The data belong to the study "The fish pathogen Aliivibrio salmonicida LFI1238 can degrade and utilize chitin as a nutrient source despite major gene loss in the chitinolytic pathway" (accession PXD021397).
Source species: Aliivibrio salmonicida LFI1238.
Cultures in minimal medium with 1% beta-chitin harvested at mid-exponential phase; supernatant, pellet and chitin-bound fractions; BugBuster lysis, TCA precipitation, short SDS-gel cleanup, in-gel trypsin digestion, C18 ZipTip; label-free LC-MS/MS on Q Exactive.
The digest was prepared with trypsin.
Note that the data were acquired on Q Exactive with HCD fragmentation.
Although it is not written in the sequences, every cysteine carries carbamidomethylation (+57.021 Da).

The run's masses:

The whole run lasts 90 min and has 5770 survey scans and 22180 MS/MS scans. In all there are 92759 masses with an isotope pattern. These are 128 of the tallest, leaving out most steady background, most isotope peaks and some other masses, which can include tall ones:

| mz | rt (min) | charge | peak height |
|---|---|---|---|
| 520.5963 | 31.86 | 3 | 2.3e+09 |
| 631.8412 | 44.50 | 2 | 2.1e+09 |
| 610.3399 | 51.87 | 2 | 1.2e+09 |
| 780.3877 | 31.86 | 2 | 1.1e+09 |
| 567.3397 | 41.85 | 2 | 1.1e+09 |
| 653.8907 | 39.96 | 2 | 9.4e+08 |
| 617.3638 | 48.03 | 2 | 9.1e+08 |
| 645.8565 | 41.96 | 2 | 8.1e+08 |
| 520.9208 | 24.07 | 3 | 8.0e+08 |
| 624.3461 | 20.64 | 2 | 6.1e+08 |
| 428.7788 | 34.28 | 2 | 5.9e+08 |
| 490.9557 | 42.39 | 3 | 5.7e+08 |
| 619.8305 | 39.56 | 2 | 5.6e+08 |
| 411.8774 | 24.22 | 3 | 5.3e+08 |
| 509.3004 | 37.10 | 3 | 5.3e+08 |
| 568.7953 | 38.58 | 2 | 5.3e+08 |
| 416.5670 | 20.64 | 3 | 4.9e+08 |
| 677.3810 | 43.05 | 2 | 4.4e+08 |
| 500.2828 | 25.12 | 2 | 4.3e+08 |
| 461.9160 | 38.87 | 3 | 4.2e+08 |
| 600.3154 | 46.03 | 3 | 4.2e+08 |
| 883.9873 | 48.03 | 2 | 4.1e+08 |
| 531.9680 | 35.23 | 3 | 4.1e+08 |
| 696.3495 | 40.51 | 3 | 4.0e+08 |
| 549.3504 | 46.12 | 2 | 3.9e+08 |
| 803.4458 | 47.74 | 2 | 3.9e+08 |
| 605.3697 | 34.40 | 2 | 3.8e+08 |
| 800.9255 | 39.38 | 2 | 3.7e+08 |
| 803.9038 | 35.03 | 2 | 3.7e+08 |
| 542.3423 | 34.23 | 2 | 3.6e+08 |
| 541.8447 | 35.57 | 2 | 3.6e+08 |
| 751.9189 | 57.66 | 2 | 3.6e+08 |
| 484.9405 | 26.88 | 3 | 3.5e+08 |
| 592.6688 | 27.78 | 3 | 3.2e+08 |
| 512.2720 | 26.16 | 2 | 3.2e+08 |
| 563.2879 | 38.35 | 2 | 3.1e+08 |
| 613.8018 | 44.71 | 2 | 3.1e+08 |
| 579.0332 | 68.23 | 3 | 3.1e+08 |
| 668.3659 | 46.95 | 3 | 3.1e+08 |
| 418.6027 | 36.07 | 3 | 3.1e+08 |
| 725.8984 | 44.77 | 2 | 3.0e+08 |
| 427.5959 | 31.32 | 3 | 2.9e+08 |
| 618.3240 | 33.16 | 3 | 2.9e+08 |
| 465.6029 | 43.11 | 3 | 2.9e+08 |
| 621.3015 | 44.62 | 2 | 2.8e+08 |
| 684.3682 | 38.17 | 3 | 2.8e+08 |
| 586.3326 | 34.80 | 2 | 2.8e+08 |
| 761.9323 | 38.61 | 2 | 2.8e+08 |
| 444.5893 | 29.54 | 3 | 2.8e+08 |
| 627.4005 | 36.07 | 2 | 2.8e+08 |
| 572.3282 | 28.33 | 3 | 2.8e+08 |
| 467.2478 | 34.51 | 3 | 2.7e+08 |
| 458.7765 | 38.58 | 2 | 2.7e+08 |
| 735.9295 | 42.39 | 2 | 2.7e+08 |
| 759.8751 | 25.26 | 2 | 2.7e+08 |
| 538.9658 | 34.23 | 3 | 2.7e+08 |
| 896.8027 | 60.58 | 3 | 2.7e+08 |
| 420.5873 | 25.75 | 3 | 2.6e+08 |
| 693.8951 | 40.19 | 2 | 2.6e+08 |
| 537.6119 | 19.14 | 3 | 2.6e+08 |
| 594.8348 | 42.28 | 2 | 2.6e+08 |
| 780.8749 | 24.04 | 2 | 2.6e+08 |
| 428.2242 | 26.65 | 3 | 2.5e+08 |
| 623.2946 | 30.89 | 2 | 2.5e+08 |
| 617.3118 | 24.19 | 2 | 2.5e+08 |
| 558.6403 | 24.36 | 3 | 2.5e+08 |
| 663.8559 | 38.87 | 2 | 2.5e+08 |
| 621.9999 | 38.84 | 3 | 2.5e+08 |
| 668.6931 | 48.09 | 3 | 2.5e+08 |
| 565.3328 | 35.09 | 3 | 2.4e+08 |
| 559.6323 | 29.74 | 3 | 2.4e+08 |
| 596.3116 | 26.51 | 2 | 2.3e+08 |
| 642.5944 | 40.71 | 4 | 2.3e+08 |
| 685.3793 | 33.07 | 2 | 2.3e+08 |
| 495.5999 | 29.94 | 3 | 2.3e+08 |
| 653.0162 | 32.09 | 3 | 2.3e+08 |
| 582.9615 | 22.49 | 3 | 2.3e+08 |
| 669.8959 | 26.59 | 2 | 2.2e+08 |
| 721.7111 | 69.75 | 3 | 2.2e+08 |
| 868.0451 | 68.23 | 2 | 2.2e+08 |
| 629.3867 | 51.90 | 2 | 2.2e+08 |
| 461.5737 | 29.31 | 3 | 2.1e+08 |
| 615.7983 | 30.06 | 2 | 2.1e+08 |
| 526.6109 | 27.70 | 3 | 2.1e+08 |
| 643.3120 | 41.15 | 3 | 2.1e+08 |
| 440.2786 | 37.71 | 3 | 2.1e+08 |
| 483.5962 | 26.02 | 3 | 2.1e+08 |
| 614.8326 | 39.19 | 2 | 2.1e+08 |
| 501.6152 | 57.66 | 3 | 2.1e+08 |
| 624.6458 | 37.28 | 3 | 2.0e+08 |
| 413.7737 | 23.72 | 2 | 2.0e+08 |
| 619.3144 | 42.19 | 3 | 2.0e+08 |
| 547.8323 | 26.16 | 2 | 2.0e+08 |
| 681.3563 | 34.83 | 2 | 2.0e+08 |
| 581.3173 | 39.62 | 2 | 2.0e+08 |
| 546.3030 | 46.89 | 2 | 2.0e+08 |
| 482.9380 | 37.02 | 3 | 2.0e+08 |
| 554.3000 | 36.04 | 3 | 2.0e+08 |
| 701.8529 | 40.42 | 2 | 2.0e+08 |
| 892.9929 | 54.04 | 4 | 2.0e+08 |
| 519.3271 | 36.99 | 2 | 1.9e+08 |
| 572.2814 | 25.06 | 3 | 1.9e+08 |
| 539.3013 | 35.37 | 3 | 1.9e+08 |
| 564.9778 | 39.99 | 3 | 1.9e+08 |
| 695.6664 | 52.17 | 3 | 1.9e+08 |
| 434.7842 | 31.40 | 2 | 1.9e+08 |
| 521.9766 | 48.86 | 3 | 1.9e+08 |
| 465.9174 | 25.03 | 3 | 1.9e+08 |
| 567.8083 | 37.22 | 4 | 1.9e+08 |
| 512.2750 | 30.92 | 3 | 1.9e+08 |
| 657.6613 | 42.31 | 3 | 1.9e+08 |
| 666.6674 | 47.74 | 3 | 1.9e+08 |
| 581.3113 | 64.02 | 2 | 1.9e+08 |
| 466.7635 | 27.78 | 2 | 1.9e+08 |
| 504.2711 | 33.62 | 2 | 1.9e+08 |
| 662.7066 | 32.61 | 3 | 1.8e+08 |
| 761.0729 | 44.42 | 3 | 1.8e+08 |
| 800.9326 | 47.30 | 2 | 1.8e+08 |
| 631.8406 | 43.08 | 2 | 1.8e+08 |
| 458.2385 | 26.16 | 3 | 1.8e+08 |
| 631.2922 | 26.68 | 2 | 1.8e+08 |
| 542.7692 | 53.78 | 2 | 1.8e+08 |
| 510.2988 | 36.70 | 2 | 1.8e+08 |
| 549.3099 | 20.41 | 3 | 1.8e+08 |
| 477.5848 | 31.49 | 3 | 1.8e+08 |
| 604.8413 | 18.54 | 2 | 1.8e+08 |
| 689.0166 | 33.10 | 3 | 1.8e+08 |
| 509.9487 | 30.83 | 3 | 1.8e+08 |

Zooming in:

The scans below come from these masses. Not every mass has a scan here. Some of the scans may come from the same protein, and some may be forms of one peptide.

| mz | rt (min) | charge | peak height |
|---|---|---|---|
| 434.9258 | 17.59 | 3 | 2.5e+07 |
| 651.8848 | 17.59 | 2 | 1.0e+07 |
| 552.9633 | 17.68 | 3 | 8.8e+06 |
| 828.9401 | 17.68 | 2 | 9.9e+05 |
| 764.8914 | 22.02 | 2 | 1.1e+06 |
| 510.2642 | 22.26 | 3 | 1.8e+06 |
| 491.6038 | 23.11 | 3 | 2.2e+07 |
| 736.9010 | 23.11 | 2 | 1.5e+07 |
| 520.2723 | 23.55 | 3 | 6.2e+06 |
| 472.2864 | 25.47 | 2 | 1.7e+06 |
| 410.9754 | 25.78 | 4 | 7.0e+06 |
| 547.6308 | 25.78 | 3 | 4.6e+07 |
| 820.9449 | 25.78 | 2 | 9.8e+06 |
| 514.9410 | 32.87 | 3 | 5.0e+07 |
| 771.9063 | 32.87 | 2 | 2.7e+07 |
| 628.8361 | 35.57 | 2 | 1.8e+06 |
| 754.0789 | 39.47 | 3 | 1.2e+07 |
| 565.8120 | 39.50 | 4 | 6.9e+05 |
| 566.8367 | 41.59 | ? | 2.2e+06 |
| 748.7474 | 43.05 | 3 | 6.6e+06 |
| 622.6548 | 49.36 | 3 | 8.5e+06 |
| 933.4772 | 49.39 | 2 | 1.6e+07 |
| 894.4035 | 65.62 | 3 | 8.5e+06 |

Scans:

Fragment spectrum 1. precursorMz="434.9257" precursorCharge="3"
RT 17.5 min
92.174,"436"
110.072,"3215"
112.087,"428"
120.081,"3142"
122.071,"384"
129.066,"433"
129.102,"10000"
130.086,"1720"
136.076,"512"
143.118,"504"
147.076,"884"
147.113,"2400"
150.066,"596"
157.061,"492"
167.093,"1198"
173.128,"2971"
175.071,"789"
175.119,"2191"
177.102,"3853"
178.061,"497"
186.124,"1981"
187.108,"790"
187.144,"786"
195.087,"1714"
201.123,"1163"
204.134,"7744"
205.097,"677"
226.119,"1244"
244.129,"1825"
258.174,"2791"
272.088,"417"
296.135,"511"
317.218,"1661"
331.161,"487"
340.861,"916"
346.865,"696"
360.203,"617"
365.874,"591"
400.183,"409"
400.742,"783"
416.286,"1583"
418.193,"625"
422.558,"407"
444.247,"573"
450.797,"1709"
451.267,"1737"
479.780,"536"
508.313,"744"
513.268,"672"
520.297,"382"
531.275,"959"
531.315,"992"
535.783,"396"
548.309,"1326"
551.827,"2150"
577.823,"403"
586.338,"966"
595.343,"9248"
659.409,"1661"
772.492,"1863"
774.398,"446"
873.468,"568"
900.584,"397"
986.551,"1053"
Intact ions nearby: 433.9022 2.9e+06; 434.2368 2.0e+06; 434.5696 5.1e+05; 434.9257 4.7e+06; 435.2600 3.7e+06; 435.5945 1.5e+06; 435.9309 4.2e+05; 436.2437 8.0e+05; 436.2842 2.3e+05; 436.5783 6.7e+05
Match: ISSDKIKDVIGK (high, 99%)
From: Polyribonucleotide nucleotidyltransferase (pnp, B6ENE6)
Peaks accounted for: 147.113 y(1), 204.134 y(2), 317.218 y(3), 416.286 y(4), 531.315 y(5), 659.409 y(6), 772.492 y(7), 900.584 y(8), 450.797 y(8)++, 508.313 y(9)++, 551.827 y(10)++, 595.343 y(11)++, 201.123 b(2), 531.275 b(5), 444.247 b(8)++, 986.551 b(9), 129.102 y(1)-H2O, 130.086 y(1)-NH3, 186.124 y(2)-H2O, 187.108 y(2)-NH3, 586.338 y(11)-H2O++, 513.268 b(5)-H2O, 173.128 a(2), 147.076 SS-CO internal, 157.061 SS-H2O internal, 175.071 SS internal, 244.129 DK internal, 331.161 SDK internal, 418.193 SSDK internal

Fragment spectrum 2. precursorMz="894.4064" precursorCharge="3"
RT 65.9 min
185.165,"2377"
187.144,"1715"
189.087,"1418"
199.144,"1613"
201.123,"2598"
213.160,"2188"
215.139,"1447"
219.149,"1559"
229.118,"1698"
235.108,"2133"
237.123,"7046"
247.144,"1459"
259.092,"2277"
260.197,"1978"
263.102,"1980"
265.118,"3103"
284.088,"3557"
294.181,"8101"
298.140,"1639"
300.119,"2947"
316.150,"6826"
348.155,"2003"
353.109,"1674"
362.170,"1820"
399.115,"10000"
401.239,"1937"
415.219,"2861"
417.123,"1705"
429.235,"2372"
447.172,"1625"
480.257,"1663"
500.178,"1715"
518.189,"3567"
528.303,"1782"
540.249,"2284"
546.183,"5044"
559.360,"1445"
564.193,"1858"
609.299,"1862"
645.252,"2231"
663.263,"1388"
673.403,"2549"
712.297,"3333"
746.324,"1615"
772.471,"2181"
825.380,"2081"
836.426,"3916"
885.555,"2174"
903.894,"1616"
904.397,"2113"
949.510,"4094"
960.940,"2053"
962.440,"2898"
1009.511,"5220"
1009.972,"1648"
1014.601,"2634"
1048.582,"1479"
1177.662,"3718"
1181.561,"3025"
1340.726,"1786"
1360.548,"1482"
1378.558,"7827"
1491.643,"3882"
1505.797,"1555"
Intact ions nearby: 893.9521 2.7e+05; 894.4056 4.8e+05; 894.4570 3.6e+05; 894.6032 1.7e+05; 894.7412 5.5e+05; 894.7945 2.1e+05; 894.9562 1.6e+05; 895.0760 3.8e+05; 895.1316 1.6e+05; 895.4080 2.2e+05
Match: EGDDFVVLSDILGDEDHLGDMDFK (fairly high, 90%)
From: Polyribonucleotide nucleotidyltransferase (pnp, B6ENE6)
Peaks accounted for: 294.181 y(2), 540.249 y(4), 712.297 y(6), 825.380 y(7), 1378.558 y(12), 1491.643 y(13), 746.324 y(13)++, 903.894 y(16)++, 1009.972 y(18)++, 417.123 b(4), 564.193 b(5), 663.263 b(6), 962.440 b(9), 1360.548 y(12)-H2O, 284.088 b(3)-H2O, 399.115 b(4)-H2O, 546.183 b(5)-H2O, 645.252 b(6)-H2O, 298.140 LSD-H2O internal, 316.150 LSD internal, 362.170 DFV internal, 415.219 VLSD internal, 429.235 LSDI internal, 904.397 y(16)++ 13C
Probably co-isolated: STEEYYELVNWLLK (2+), giving 189.087 b(2), 260.197 y(2), 447.172 b(4), 559.360 y(4), 673.403 y(5), 772.471 y(6), 885.555 y(7), 1014.601 y(8), 1177.662 y(9), 1340.726 y(10)

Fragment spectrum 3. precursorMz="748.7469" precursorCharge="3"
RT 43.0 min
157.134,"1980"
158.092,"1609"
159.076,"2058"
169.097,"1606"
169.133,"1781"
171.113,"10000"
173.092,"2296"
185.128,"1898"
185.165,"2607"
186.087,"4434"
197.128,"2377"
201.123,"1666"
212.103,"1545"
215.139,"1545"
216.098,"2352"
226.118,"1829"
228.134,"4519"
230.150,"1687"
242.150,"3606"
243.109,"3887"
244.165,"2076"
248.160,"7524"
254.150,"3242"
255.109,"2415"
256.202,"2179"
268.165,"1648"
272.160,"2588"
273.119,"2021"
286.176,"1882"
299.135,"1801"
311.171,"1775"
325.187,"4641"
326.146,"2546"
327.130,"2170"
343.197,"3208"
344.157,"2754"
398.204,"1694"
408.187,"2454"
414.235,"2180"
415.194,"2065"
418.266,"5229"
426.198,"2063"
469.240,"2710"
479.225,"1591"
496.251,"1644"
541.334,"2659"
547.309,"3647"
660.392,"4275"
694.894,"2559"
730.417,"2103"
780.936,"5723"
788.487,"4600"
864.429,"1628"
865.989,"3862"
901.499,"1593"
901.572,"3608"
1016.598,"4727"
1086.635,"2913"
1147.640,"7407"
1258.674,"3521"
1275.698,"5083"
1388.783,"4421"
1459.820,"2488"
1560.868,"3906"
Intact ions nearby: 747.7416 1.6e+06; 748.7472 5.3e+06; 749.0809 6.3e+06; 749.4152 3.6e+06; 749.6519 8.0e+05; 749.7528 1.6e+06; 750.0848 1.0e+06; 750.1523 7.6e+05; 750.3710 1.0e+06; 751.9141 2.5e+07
Match: VAGTNAGITALQMDIKIEGITK (high, 99%)
From: Polyribonucleotide nucleotidyltransferase (pnp, B6ENE6)
Peaks accounted for: 248.160 y(2), 418.266 y(4), 547.309 y(5), 660.392 y(6), 788.487 y(7), 901.572 y(8), 1016.598 y(9), 1147.640 y(10), 1275.698 y(11), 1388.783 y(12), 694.894 y(12)++, 1459.820 y(13), 730.417 y(13)++, 1560.868 y(14), 780.936 y(14)++, 865.989 y(16)++, 901.499 y(17)++, 171.113 b(2), 228.134 b(3), 230.150 y(2)-H2O, 201.123 y(4)-NH3++, 1258.674 y(11)-NH3, 311.171 b(4)-H2O, 426.198 b(5)-NH3, 496.251 b(6)-H2O, 157.134 AL-CO internal, 158.092 NA-CO internal, 159.076 GT internal, 173.092 TA internal, 185.128 AL internal, 186.087 NA internal, 197.128 IT-H2O internal, 215.139 IT internal, 216.098 TN internal, 242.150 LQ internal, 243.109 NAG internal, 254.150 GIT-H2O internal, 255.109 GTN-H2O internal, 268.165 ITA-H2O internal, 272.160 GIT internal, 273.119 GTN internal, 286.176 ITA internal, 343.197 AGIT internal, 344.157 AGTN internal, 414.235 TALQ internal

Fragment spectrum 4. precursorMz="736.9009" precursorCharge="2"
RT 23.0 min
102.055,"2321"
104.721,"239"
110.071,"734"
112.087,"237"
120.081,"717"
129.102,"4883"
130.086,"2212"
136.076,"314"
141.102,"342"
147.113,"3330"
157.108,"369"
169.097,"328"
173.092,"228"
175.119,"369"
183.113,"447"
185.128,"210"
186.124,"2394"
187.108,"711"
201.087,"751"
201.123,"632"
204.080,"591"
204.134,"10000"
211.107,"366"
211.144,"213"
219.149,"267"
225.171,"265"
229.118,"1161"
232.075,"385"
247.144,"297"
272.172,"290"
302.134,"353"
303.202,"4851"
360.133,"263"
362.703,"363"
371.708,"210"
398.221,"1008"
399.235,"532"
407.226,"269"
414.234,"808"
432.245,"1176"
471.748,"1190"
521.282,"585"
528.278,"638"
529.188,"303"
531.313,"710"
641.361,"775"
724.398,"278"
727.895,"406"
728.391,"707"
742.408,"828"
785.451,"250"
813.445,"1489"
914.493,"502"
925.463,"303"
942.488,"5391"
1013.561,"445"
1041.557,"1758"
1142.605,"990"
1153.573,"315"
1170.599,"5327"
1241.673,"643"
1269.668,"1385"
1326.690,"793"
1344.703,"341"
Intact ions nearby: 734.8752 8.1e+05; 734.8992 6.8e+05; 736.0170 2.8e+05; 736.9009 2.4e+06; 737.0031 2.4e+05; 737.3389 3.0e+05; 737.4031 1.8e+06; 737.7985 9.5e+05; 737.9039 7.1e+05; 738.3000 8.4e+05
Match: RIEEITAEVEVGK (high, 99%)
From: Polyribonucleotide nucleotidyltransferase (pnp, B6ENE6)
Peaks accounted for: 147.113 y(1), 204.134 y(2), 303.202 y(3), 432.245 y(4), 531.313 y(5), 399.235 b(3), 528.278 b(4), 641.361 b(5), 742.408 b(6), 371.708 b(6)++, 813.445 b(7), 407.226 b(7)++, 942.488 b(8), 471.748 b(8)++, 1041.557 b(9), 521.282 b(9)++, 1170.599 b(10), 1269.668 b(11), 1326.690 b(12), 129.102 y(1)-H2O, 130.086 y(1)-NH3, 186.124 y(2)-H2O, 187.108 y(2)-NH3, 414.234 y(4)-H2O, 724.398 b(6)-H2O, 362.703 b(6)-H2O++, 398.221 b(7)-H2O++, 925.463 b(8)-NH3, 1153.573 b(10)-NH3, 785.451 a(7), 914.493 a(8), 1013.561 a(9), 1142.605 a(10), 1241.673 a(11), 727.895 p-H2O++, 728.391 p-NH3++, 173.092 TA internal, 201.087 AE internal, 201.123 EV-CO internal, 211.107 EV-H2O internal, 229.118 EV internal, 302.134 TAE internal, 102.055 imm E, 112.087 imm R-NH3

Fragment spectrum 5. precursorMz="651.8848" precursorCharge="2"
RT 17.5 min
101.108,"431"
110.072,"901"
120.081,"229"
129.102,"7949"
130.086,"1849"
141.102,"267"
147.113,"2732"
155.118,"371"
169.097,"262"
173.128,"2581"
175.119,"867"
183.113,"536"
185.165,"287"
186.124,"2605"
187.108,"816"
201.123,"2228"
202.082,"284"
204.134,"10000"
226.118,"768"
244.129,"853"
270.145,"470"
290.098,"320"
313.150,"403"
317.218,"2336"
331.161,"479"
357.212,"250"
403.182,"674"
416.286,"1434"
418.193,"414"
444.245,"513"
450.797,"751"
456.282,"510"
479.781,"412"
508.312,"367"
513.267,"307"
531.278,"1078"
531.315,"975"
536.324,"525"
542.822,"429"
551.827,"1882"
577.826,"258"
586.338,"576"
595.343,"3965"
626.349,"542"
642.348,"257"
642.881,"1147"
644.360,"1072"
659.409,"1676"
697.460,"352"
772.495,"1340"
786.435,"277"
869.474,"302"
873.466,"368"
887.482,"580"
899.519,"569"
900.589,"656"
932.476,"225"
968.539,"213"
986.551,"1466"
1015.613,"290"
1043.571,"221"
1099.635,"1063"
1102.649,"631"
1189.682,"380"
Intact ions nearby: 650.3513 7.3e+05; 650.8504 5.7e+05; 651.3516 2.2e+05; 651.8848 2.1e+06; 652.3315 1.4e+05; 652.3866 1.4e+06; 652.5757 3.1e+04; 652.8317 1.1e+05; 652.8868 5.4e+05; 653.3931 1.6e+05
Same neutral mass as scan 1, in a different charge state and at about the same time. Recurring here: that scan's y(5), y(6), y(7), y(8), y(8)++, y(9)++, y(10)++ and y(11)++.
Match: ISSDKIKDVIGK (high, 99%)
From: Polyribonucleotide nucleotidyltransferase (pnp, B6ENE6)
Peaks accounted for: 147.113 y(1), 204.134 y(2), 317.218 y(3), 416.286 y(4), 531.315 y(5), 659.409 y(6), 772.495 y(7), 900.589 y(8), 450.797 y(8)++, 1015.613 y(9), 508.312 y(9)++, 1102.649 y(10), 551.827 y(10)++, 1189.682 y(11), 595.343 y(11)++, 201.123 b(2), 403.182 b(4), 531.278 b(5), 644.360 b(6), 887.482 b(8), 444.245 b(8)++, 986.551 b(9), 1099.635 b(10), 129.102 y(1)-H2O, 130.086 y(1)-NH3, 186.124 y(2)-H2O, 187.108 y(2)-NH3, 542.822 y(10)-H2O++, 586.338 y(11)-H2O++, 183.113 b(2)-H2O, 270.145 b(3)-H2O, 513.267 b(5)-H2O, 626.349 b(6)-H2O, 869.474 b(8)-H2O, 968.539 b(9)-H2O, 173.128 a(2), 642.881 p-H2O++, 244.129 DK internal, 290.098 SSD internal, 313.150 SDK-H2O internal, 331.161 SDK internal, 357.212 DKI internal, 418.193 SSDK internal, 456.282 IKDV internal, 101.108 imm K

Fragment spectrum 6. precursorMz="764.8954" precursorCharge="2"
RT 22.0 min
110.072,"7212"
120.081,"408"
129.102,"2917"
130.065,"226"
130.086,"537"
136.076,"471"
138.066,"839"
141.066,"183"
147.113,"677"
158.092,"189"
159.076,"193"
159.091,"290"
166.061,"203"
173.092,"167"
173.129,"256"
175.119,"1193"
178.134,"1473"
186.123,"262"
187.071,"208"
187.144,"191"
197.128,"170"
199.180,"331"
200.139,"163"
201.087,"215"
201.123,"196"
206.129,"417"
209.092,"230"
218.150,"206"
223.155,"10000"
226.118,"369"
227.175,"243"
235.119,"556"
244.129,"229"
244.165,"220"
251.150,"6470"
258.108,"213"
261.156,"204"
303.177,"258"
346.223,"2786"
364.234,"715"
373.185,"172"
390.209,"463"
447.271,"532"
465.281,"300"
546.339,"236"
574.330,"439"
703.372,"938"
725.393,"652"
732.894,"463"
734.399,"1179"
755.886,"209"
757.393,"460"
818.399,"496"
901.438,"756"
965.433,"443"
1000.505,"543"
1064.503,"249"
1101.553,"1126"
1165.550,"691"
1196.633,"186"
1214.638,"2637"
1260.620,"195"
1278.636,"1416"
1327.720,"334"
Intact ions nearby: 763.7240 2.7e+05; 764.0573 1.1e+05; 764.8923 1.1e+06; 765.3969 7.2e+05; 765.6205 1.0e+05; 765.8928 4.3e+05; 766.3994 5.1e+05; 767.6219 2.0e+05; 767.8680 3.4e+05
Match: HILTVM[Oxidation]DEAISGAR (high, 99%)
From: Polyribonucleotide nucleotidyltransferase (pnp, B6ENE6)
Peaks accounted for: 175.119 y(1), 303.177 y(3), 390.209 y(4), 574.330 y(6), 703.372 y(7), 818.399 y(8), 965.433 y(9), 1064.503 y(10), 1165.550 y(11), 1278.636 y(12), 251.150 b(2), 364.234 b(3), 465.281 b(4), 158.092 y(1)-NH3, 373.185 y(4)-NH3, 901.438 y(9)-CH4SO, 1000.505 y(10)-CH4SO, 1101.553 y(11)-CH4SO, 1214.638 y(12)-CH4SO, 1260.620 y(12)-H2O, 1327.720 y(13)-CH4SO, 346.223 b(3)-H2O, 447.271 b(4)-H2O, 546.339 b(5)-H2O, 223.155 a(2), 732.894 p-CH4SO++, 755.886 p-H2O++, 173.092 EA-CO internal, 173.129 TV-CO internal, 199.180 IL-CO internal, 201.087 EA internal, 201.123 TV internal, 227.175 IL internal, 110.072 imm H

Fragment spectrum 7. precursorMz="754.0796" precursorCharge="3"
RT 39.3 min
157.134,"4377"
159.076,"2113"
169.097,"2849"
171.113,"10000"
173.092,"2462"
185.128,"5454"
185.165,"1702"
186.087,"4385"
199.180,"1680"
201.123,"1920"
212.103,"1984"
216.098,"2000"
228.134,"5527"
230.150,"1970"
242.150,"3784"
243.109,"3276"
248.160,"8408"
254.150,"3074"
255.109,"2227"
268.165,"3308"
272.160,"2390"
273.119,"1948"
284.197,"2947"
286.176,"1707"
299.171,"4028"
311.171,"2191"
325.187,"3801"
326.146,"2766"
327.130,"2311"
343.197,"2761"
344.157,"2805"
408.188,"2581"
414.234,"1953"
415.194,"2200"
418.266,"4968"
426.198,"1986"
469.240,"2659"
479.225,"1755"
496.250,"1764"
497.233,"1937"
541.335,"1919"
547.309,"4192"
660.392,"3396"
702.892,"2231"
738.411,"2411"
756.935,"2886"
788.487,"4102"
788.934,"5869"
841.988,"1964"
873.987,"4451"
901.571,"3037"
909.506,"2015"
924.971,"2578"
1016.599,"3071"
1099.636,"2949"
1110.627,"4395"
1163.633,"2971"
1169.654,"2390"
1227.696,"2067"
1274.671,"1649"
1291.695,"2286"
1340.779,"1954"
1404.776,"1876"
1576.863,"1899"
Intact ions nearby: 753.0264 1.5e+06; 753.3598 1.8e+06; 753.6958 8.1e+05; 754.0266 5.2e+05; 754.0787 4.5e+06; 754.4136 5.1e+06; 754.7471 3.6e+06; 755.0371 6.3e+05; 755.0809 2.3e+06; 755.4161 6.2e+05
Compared with scan 3, the neutral mass is about 16.00 Da heavier. Recurring here: scan 3's b(3), y(2), y(4), y(5), y(6), y(7), y(8) and y(9). Moved by the same mass, divided by the ion's charge: that scan's y(10) to 1163.633, y(11) to 1291.695, y(12) to 1404.776, y(12)++ to 702.892, y(13)++ to 738.411.
Match: VAGTNAGITALQM[Oxidation]DIKIEGITK (high, 99%)
From: Polyribonucleotide nucleotidyltransferase (pnp, B6ENE6)
Peaks accounted for: 248.160 y(2), 418.266 y(4), 547.309 y(5), 660.392 y(6), 788.487 y(7), 901.571 y(8), 1016.599 y(9), 1163.633 y(10), 1291.695 y(11), 1404.776 y(12), 702.892 y(12)++, 738.411 y(13)++, 1576.863 y(14), 788.934 y(14)++, 873.987 y(16)++, 909.506 y(17)++, 171.113 b(2), 228.134 b(3), 230.150 y(2)-H2O, 201.123 y(4)-NH3++, 1099.636 y(10)-CH4SO, 1227.696 y(11)-CH4SO, 1274.671 y(11)-NH3, 1340.779 y(12)-CH4SO, 756.935 y(14)-CH4SO++, 841.988 y(16)-CH4SO++, 311.171 b(4)-H2O, 426.198 b(5)-NH3, 496.250 b(6)-H2O, 497.233 b(6)-NH3, 157.134 AL-CO internal, 159.076 GT internal, 173.092 TA internal, 185.128 AL internal, 186.087 NA internal, 216.098 TN internal, 242.150 LQ internal, 243.109 NAG internal, 254.150 GIT-H2O internal, 255.109 GTN-H2O internal, 268.165 ITA-H2O internal, 272.160 GIT internal, 273.119 GTN internal, 286.176 ITA internal, 343.197 AGIT internal, 344.157 AGTN internal, 414.234 TALQ internal

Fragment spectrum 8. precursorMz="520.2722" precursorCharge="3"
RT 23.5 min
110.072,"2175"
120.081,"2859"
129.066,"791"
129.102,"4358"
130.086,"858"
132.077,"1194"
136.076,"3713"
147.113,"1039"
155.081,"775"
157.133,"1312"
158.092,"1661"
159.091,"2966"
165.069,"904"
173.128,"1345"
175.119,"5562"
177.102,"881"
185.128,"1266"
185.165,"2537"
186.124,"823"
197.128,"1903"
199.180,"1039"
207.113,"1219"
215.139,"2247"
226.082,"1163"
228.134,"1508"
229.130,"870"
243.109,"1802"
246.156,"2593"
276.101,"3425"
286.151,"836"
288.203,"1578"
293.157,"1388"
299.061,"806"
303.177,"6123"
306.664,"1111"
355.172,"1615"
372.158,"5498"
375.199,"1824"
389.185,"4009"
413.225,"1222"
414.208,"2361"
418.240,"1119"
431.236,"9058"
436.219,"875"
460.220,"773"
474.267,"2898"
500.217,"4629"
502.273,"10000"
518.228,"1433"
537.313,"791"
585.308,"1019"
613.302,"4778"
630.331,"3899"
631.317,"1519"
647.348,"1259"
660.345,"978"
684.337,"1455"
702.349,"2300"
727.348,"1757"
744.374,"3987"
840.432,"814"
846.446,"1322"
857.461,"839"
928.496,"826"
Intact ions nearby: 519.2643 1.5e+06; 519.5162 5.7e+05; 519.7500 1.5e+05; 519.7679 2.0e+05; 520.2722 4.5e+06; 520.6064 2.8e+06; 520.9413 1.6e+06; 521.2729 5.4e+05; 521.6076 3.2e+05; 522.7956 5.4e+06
Match: EIM[Oxidation]QIALNQAQGAR (high, 99%)
From: Polyribonucleotide nucleotidyltransferase (pnp, B6ENE6)
Peaks accounted for: 175.119 y(1), 246.156 y(2), 303.177 y(3), 431.236 y(4), 502.273 y(5), 630.331 y(6), 744.374 y(7), 857.461 y(8), 928.496 y(9), 518.228 b(4), 631.317 b(5), 702.349 b(6), 158.092 y(1)-NH3, 229.130 y(2)-NH3, 286.151 y(3)-NH3, 413.225 y(4)-H2O, 414.208 y(4)-NH3, 727.348 y(7)-NH3, 840.432 y(8)-NH3, 372.158 b(3)-H2O, 500.217 b(4)-H2O, 613.302 b(5)-H2O, 684.337 b(6)-H2O, 215.139 a(2), 129.066 GA internal, 157.133 IA-CO internal, 185.128 IA internal, 228.134 LN internal, 243.109 NQ internal, 276.101 M[Oxidation]Q internal, 389.185 IM[Oxidation]Q internal, 460.220 M[Oxidation]QIA internal

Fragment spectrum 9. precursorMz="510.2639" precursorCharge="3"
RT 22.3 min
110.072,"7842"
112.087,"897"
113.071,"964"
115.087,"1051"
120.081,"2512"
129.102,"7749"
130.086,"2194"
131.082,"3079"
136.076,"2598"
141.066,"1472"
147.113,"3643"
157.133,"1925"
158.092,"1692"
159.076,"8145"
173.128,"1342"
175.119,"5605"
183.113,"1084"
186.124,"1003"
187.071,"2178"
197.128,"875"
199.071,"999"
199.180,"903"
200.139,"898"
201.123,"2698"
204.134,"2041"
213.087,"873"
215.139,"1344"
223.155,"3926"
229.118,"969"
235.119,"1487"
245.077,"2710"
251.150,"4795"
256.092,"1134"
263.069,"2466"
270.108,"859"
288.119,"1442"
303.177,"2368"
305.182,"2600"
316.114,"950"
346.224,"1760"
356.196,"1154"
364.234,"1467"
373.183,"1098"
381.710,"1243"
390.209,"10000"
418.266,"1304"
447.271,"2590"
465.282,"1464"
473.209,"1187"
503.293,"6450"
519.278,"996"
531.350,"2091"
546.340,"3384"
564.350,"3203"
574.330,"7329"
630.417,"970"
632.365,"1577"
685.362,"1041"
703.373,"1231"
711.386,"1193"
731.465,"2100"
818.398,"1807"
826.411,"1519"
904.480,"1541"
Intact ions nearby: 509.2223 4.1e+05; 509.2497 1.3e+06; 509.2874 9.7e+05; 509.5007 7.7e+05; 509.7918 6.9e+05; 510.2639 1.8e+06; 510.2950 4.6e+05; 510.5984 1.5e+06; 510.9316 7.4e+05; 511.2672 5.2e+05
Same neutral mass as scan 6, at another charge and at about the same time. Shared peaks include that scan's b(3), b(4), y(1), y(3), y(4), y(6), y(7) and y(8).
Match: HILTVM[Oxidation]DEAISGAR (high, 99%)
From: Polyribonucleotide nucleotidyltransferase (pnp, B6ENE6)
Peaks accounted for: 175.119 y(1), 303.177 y(3), 390.209 y(4), 503.293 y(5), 574.330 y(6), 703.373 y(7), 818.398 y(8), 251.150 b(2), 364.234 b(3), 465.282 b(4), 564.350 b(5), 711.386 b(6), 356.196 b(6)++, 826.411 b(7), 158.092 y(1)-NH3, 373.183 y(4)-NH3, 685.362 y(7)-H2O, 346.224 b(3)-H2O, 447.271 b(4)-H2O, 546.340 b(5)-H2O, 223.155 a(2), 173.128 TV-CO internal, 183.113 TV-H2O internal, 197.128 LT-H2O internal, 201.123 TV internal, 215.139 LT internal, 245.077 DE internal, 263.069 M[Oxidation]D internal, 316.114 DEA internal, 110.072 imm H, 112.087 imm R-NH3

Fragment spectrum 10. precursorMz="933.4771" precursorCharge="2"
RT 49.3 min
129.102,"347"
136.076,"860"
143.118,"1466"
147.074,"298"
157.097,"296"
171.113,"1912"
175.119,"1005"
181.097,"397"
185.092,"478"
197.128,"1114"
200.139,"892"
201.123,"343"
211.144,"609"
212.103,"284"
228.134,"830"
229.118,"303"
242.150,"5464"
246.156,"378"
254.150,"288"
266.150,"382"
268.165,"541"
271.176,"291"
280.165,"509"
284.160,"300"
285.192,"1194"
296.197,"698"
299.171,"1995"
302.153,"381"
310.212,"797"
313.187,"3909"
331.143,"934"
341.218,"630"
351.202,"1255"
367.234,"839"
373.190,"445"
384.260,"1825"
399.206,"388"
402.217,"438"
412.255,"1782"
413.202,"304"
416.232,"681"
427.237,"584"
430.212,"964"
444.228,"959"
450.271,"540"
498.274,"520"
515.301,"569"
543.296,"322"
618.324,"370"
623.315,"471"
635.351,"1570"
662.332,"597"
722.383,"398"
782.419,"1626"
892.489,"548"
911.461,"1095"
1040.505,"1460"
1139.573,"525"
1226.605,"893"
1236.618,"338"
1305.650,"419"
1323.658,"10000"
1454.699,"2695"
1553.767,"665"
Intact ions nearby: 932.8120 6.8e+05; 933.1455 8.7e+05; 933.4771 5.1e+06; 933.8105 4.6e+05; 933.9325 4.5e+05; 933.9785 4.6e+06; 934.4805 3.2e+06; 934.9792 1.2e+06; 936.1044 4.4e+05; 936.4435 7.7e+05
Match: GIAAVMPSVEEFPYTVR (high, 99%)
From: Polyribonucleotide nucleotidyltransferase (pnp, B6ENE6)
Peaks accounted for: 175.119 y(1), 635.351 y(5), 782.419 y(6), 911.461 y(7), 1040.505 y(8), 1139.573 y(9), 1226.605 y(10), 1323.658 y(11), 662.332 y(11)++, 1454.699 y(12), 1553.767 y(13), 171.113 b(2), 242.150 b(3), 313.187 b(4), 412.255 b(5), 543.296 b(6), 618.324 y(5)-NH3, 1305.650 y(11)-H2O, 143.118 a(2), 285.192 a(4), 384.260 a(5), 515.301 a(6), 157.097 PS-CO internal, 185.092 PS internal, 201.123 TV internal, 229.118 VE internal, 266.150 PSV-H2O internal, 284.160 PSV internal, 302.153 AVM internal, 373.190 AAVM internal, 399.206 AVMP internal, 413.202 PSVE internal, 136.076 imm Y
Probably co-isolated: NIITALNKDDDAYLSEQGLVFTEAR (3+), giving 228.134 b(2), 246.156 y(2), 341.218 b(3), 623.315 y(5), 722.383 y(6), 892.489 y(8), 1236.618 y(11)

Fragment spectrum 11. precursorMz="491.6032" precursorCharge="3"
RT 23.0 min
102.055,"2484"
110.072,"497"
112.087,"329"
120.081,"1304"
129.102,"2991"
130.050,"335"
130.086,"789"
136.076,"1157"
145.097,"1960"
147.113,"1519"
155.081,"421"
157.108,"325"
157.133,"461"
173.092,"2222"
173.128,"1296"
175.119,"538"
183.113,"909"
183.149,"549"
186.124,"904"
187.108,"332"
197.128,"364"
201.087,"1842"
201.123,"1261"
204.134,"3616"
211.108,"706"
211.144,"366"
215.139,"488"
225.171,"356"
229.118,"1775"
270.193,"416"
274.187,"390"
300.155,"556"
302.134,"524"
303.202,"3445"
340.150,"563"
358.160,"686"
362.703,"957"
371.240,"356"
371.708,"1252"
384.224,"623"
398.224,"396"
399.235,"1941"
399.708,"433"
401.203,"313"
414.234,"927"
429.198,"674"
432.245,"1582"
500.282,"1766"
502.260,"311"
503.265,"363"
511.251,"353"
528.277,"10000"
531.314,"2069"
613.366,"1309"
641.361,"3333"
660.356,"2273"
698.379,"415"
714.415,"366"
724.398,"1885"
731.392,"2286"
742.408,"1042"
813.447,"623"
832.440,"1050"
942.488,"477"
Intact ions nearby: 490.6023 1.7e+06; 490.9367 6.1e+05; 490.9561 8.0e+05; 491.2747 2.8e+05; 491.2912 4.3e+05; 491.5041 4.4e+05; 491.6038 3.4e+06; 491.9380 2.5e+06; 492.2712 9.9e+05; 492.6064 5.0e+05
The same neutral mass as scan 4, in a different charge state and at about the same time. Shared peaks include scan 4's b(6)++, b(7), b(8), y(1), y(2), y(3), y(4) and y(5).
Match: RIEEITAEVEVGK (high, 99%)
From: Polyribonucleotide nucleotidyltransferase (pnp, B6ENE6)
Peaks accounted for: 147.113 y(1), 204.134 y(2), 303.202 y(3), 432.245 y(4), 531.314 y(5), 660.356 y(6), 731.392 y(7), 832.440 y(8), 270.193 b(2), 399.235 b(3), 528.277 b(4), 641.361 b(5), 742.408 b(6), 371.708 b(6)++, 813.447 b(7), 942.488 b(8), 129.102 y(1)-H2O, 130.086 y(1)-NH3, 186.124 y(2)-H2O, 187.108 y(2)-NH3, 414.234 y(4)-H2O, 511.251 b(4)-NH3, 724.398 b(6)-H2O, 362.703 b(6)-H2O++, 398.224 b(7)-H2O++, 371.240 a(3), 500.282 a(4), 613.366 a(5), 714.415 a(6), 145.097 TA-CO internal, 155.081 TA-H2O internal, 173.092 TA internal, 197.128 IT-H2O internal, 201.087 AE internal, 201.123 EV-CO internal, 211.108 EV-H2O internal, 215.139 IT internal, 229.118 EV internal, 300.155 AEV internal, 302.134 TAE internal, 340.150 EVE-H2O internal, 358.160 EVE internal, 401.203 TAEV internal, 429.198 AEVE internal, 102.055 imm E, 112.087 imm R-NH3

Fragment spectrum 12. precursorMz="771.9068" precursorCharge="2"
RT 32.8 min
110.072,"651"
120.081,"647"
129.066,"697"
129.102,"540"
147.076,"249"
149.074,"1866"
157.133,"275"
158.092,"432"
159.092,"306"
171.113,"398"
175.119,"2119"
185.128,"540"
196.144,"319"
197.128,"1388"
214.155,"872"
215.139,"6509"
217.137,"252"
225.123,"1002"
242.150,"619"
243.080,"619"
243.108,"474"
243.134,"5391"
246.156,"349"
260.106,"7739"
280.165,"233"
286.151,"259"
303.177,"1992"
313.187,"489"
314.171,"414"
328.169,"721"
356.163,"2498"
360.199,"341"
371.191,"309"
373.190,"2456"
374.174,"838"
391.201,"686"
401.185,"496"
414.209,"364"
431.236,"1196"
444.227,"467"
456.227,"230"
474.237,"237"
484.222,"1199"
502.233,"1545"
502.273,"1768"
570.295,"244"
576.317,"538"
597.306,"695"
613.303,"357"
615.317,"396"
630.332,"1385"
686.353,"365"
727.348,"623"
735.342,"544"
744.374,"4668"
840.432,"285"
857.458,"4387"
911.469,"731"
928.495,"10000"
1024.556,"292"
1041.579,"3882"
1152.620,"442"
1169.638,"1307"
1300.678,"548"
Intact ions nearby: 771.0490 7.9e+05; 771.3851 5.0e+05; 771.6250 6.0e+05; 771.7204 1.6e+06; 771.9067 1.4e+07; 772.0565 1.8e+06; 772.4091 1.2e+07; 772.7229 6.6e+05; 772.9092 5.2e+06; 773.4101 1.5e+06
Relative to scan 8, the neutral mass is about 16.00 Da lighter. The peaks in common include that scan's y(2), y(3), y(4), y(5), y(6), y(7), y(8) and y(9). Shifted by that mass: scan 8's b(4) to 502.233, b(5) to 615.317, b(6) to 686.353.
Match: EIMQIALNQAQGAR (high, 99%)
From: Polyribonucleotide nucleotidyltransferase (pnp, B6ENE6)
Peaks accounted for: 175.119 y(1), 246.156 y(2), 303.177 y(3), 431.236 y(4), 502.273 y(5), 630.332 y(6), 744.374 y(7), 857.458 y(8), 928.495 y(9), 1041.579 y(10), 1169.638 y(11), 1300.678 y(12), 243.134 b(2), 374.174 b(3), 502.233 b(4), 615.317 b(5), 686.353 b(6), 158.092 y(1)-NH3, 286.151 y(3)-NH3, 414.209 y(4)-NH3, 613.303 y(6)-NH3, 727.348 y(7)-NH3, 840.432 y(8)-NH3, 911.469 y(9)-NH3, 1024.556 y(10)-NH3, 1152.620 y(11)-NH3, 225.123 b(2)-H2O, 356.163 b(3)-H2O, 484.222 b(4)-H2O, 597.306 b(5)-H2O, 215.139 a(2), 474.237 a(4), 129.066 GA internal, 157.133 IA-CO internal, 185.128 IA internal, 214.155 QI-CO internal, 242.150 QI internal, 243.108 NQ internal, 260.106 MQ internal, 313.187 QIA internal, 373.190 IMQ internal, 444.227 MQIA internal

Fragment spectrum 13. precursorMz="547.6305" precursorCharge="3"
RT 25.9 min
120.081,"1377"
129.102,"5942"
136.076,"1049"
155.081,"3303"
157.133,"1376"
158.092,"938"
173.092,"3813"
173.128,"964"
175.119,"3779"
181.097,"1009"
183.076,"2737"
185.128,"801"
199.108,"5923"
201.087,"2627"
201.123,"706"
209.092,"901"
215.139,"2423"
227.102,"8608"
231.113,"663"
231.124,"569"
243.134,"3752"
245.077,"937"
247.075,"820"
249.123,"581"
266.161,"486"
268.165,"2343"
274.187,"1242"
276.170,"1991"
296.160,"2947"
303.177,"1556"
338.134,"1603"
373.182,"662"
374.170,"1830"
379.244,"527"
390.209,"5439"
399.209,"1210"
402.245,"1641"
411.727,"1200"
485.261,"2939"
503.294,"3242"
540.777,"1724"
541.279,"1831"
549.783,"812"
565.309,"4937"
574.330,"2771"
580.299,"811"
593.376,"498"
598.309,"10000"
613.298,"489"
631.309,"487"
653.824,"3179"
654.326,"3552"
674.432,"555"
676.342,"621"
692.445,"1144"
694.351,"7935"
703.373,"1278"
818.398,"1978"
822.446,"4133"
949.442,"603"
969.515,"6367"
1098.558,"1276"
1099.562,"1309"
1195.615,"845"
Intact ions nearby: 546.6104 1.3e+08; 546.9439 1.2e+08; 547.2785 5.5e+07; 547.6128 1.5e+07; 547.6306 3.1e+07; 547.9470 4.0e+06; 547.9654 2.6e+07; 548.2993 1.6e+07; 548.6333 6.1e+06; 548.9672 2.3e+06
Against scan 6, this peptide measures about 112.09 Da heavier. Recurring here: that scan's y(1), y(3), y(4), y(6), y(7) and y(8).
Match: KHILTVMDEAISGAR (high, 99%)
From: Polyribonucleotide nucleotidyltransferase (pnp, B6ENE6)
Peaks accounted for: 175.119 y(1), 303.177 y(3), 390.209 y(4), 503.294 y(5), 574.330 y(6), 703.373 y(7), 818.398 y(8), 949.442 y(9), 266.161 b(2), 379.244 b(3), 593.376 b(5), 692.445 b(6), 158.092 y(1)-NH3, 373.182 y(4)-NH3, 674.432 b(6)-H2O
Probably co-isolated: EALEPEFKEYQVR (3+), giving 201.087 b(2), 274.187 y(2), 402.245 y(3), 565.309 y(4), 694.351 y(5), 822.446 y(6), 969.515 y(7), 1098.558 y(8), 1195.615 y(9)

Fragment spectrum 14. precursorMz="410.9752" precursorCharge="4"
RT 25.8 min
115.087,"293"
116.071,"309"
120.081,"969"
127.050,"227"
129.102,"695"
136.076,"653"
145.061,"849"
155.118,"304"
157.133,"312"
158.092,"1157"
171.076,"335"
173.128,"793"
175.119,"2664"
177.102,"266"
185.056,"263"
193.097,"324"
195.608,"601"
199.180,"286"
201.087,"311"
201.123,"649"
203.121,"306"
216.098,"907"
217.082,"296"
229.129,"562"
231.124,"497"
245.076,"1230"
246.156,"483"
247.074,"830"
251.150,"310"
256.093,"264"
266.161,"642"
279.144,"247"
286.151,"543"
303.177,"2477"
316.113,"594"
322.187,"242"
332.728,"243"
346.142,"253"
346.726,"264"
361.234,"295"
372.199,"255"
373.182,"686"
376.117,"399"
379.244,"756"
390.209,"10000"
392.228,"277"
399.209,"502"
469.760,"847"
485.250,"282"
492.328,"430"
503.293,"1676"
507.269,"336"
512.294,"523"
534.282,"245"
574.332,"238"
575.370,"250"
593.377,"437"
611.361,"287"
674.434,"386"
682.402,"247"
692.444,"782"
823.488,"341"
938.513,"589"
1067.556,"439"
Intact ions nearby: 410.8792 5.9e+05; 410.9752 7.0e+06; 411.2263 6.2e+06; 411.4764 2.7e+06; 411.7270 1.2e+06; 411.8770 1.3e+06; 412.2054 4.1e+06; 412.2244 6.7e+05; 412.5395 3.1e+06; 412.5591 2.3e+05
The same neutral mass as scan 13, at another charge and at about the same time. The peaks in common include scan 13's b(3), b(5), b(6), y(1), y(3), y(4), y(5) and y(6).
Match: KHILTVMDEAISGAR (high, 99%)
From: Polyribonucleotide nucleotidyltransferase (pnp, B6ENE6)
Peaks accounted for: 175.119 y(1), 246.156 y(2), 303.177 y(3), 390.209 y(4), 195.608 y(4)++, 503.293 y(5), 574.332 y(6), 266.161 b(2), 379.244 b(3), 492.328 b(4), 593.377 b(5), 692.444 b(6), 346.726 b(6)++, 823.488 b(7), 938.513 b(8), 469.760 b(8)++, 1067.556 b(9), 534.282 b(9)++, 158.092 y(1)-NH3, 229.129 y(2)-NH3, 286.151 y(3)-NH3, 372.199 y(4)-H2O, 373.182 y(4)-NH3, 361.234 b(3)-H2O, 575.370 b(5)-H2O, 674.434 b(6)-H2O, 127.050 SG-H2O internal, 145.061 SG internal, 173.128 TV-CO internal, 201.087 EA internal, 201.123 TV internal, 216.098 SGA internal, 217.082 DE-CO internal, 245.076 DE internal, 247.074 MD internal, 251.150 HI internal, 316.113 DEA internal, 346.142 VMD internal, 376.117 MDE internal

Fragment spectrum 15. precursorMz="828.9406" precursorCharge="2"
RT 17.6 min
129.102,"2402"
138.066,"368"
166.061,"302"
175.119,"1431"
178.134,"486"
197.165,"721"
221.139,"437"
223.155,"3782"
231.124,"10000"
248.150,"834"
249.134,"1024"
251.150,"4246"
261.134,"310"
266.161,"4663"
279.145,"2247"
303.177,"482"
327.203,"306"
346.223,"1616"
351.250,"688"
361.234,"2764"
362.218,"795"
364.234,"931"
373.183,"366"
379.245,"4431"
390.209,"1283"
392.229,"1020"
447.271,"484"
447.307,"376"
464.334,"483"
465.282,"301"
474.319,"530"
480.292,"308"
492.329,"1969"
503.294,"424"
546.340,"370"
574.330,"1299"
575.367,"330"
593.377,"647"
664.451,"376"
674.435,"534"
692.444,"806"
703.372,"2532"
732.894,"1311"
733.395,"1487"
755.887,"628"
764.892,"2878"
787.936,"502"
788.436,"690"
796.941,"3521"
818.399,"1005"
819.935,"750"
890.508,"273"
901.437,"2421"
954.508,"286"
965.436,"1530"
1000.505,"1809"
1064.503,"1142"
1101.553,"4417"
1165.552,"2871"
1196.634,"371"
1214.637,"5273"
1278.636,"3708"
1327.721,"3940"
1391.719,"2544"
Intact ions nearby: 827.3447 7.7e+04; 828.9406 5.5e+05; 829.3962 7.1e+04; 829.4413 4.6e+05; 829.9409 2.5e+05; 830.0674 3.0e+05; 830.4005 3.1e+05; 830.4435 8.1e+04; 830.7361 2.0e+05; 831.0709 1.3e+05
Compared with scan 14, the neutral mass is about 15.99 Da heavier. The peaks in common include that scan's b(4), b(5), b(6), y(1), y(3), y(4), y(5) and y(6). Moved by the same mass: that scan's b(8) to 954.508.
Match: KHILTVM[Oxidation]DEAISGAR (high, 99%)
From: Polyribonucleotide nucleotidyltransferase (pnp, B6ENE6)
Peaks accounted for: 175.119 y(1), 303.177 y(3), 390.209 y(4), 503.294 y(5), 574.330 y(6), 703.372 y(7), 818.399 y(8), 965.436 y(9), 1064.503 y(10), 1165.552 y(11), 1278.636 y(12), 1391.719 y(13), 764.892 y(14)++, 266.161 b(2), 379.245 b(3), 492.329 b(4), 593.377 b(5), 692.444 b(6), 954.508 b(8), 373.183 y(4)-NH3, 901.437 y(9)-CH4SO, 1000.505 y(10)-CH4SO, 1101.553 y(11)-CH4SO, 1214.637 y(12)-CH4SO, 1327.721 y(13)-CH4SO, 732.894 y(14)-CH4SO++, 755.887 y(14)-H2O++, 248.150 b(2)-H2O, 249.134 b(2)-NH3, 361.234 b(3)-H2O, 362.218 b(3)-NH3, 474.319 b(4)-H2O, 575.367 b(5)-H2O, 674.435 b(6)-H2O, 890.508 b(8)-CH4SO, 351.250 a(3), 464.334 a(4), 664.451 a(6), 796.941 p-CH4SO++, 819.935 p-H2O++, 223.155 HI-CO internal, 251.150 HI internal, 364.234 HIL internal, 465.282 HILT internal, 733.395 y(14)-CH4SO++ 13C

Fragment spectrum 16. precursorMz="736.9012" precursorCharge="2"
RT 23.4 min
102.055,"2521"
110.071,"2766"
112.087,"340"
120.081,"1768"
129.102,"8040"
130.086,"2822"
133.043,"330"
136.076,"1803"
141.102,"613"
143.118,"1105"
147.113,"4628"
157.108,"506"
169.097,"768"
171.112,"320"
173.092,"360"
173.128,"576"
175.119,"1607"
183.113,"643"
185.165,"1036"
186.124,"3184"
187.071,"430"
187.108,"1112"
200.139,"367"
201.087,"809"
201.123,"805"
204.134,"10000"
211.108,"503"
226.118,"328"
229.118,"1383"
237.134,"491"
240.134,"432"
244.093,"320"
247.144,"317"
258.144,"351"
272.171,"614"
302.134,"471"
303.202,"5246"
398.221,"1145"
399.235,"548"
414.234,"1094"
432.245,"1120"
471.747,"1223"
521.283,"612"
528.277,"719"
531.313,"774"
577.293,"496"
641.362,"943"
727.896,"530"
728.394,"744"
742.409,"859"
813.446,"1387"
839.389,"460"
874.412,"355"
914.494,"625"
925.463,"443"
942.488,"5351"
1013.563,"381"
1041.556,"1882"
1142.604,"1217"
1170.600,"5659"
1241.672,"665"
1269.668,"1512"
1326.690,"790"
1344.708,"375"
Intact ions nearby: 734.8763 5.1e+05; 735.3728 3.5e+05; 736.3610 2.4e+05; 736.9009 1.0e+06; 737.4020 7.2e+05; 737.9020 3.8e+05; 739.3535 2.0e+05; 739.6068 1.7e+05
The same neutral mass as scan 11, in a different charge state and at about the same time. Recurring here: scan 11's b(6), b(7), b(8), y(1), y(2), y(3), y(4) and y(5).
Match: RIEEITAEVEVGK (high, 99%)
From: Polyribonucleotide nucleotidyltransferase (pnp, B6ENE6)
Peaks accounted for: 147.113 y(1), 204.134 y(2), 303.202 y(3), 432.245 y(4), 531.313 y(5), 399.235 b(3), 528.277 b(4), 641.362 b(5), 742.409 b(6), 813.446 b(7), 942.488 b(8), 471.747 b(8)++, 1041.556 b(9), 521.283 b(9)++, 1170.600 b(10), 1269.668 b(11), 1326.690 b(12), 129.102 y(1)-H2O, 130.086 y(1)-NH3, 186.124 y(2)-H2O, 187.108 y(2)-NH3, 414.234 y(4)-H2O, 398.221 b(7)-H2O++, 925.463 b(8)-NH3, 577.293 b(10)-NH3++, 914.494 a(8), 1013.563 a(9), 1142.604 a(10), 1241.672 a(11), 727.896 p-H2O++, 728.394 p-NH3++, 173.092 TA internal, 201.087 AE internal, 201.123 EV-CO internal, 211.108 EV-H2O internal, 229.118 EV internal, 302.134 TAE internal, 102.055 imm E, 112.087 imm R-NH3

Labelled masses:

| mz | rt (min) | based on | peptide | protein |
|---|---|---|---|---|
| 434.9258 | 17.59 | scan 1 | ISSDKIKDVIGK | pnp |
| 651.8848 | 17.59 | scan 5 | ISSDKIKDVIGK | pnp |
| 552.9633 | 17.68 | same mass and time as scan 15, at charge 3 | KHILTVM[Oxidation]DEAISGAR | pnp |
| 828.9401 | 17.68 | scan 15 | KHILTVM[Oxidation]DEAISGAR | pnp |
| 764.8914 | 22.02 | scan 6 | HILTVM[Oxidation]DEAISGAR | pnp |
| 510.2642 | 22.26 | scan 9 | HILTVM[Oxidation]DEAISGAR | pnp |
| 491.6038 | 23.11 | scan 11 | RIEEITAEVEVGK | pnp |
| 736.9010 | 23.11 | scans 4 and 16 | RIEEITAEVEVGK | pnp |
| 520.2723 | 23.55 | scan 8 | EIM[Oxidation]QIALNQAQGAR | pnp |
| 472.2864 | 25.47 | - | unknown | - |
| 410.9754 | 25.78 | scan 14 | KHILTVMDEAISGAR | pnp |
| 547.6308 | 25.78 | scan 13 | KHILTVMDEAISGAR | pnp |
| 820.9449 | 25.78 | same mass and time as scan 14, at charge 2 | KHILTVMDEAISGAR | pnp |
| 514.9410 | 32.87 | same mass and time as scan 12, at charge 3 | EIMQIALNQAQGAR | pnp |
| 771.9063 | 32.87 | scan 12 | EIMQIALNQAQGAR | pnp |
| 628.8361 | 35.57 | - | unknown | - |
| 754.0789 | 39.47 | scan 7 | VAGTNAGITALQM[Oxidation]DIKIEGITK | pnp |
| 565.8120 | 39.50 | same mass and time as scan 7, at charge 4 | VAGTNAGITALQM[Oxidation]DIKIEGITK | pnp |
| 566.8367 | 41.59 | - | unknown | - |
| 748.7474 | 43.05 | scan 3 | VAGTNAGITALQMDIKIEGITK | pnp |
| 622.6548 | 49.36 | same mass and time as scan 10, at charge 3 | GIAAVMPSVEEFPYTVR | pnp |
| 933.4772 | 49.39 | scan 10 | GIAAVMPSVEEFPYTVR | pnp |
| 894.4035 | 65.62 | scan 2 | EGDDFVVLSDILGDEDHLGDMDFK | pnp |

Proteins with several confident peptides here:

- Scans 1, 2, 3, 4, 5, 6, 7, 8, 9, 10, 11, 12, 13, 14, 15 and 16: 8 peptides of Polyribonucleotide nucleotidyltransferase (pnp, B6ENE6). These scans cover residues 411-427, 472-546, 561-572 and 612-624 of its 709 residues.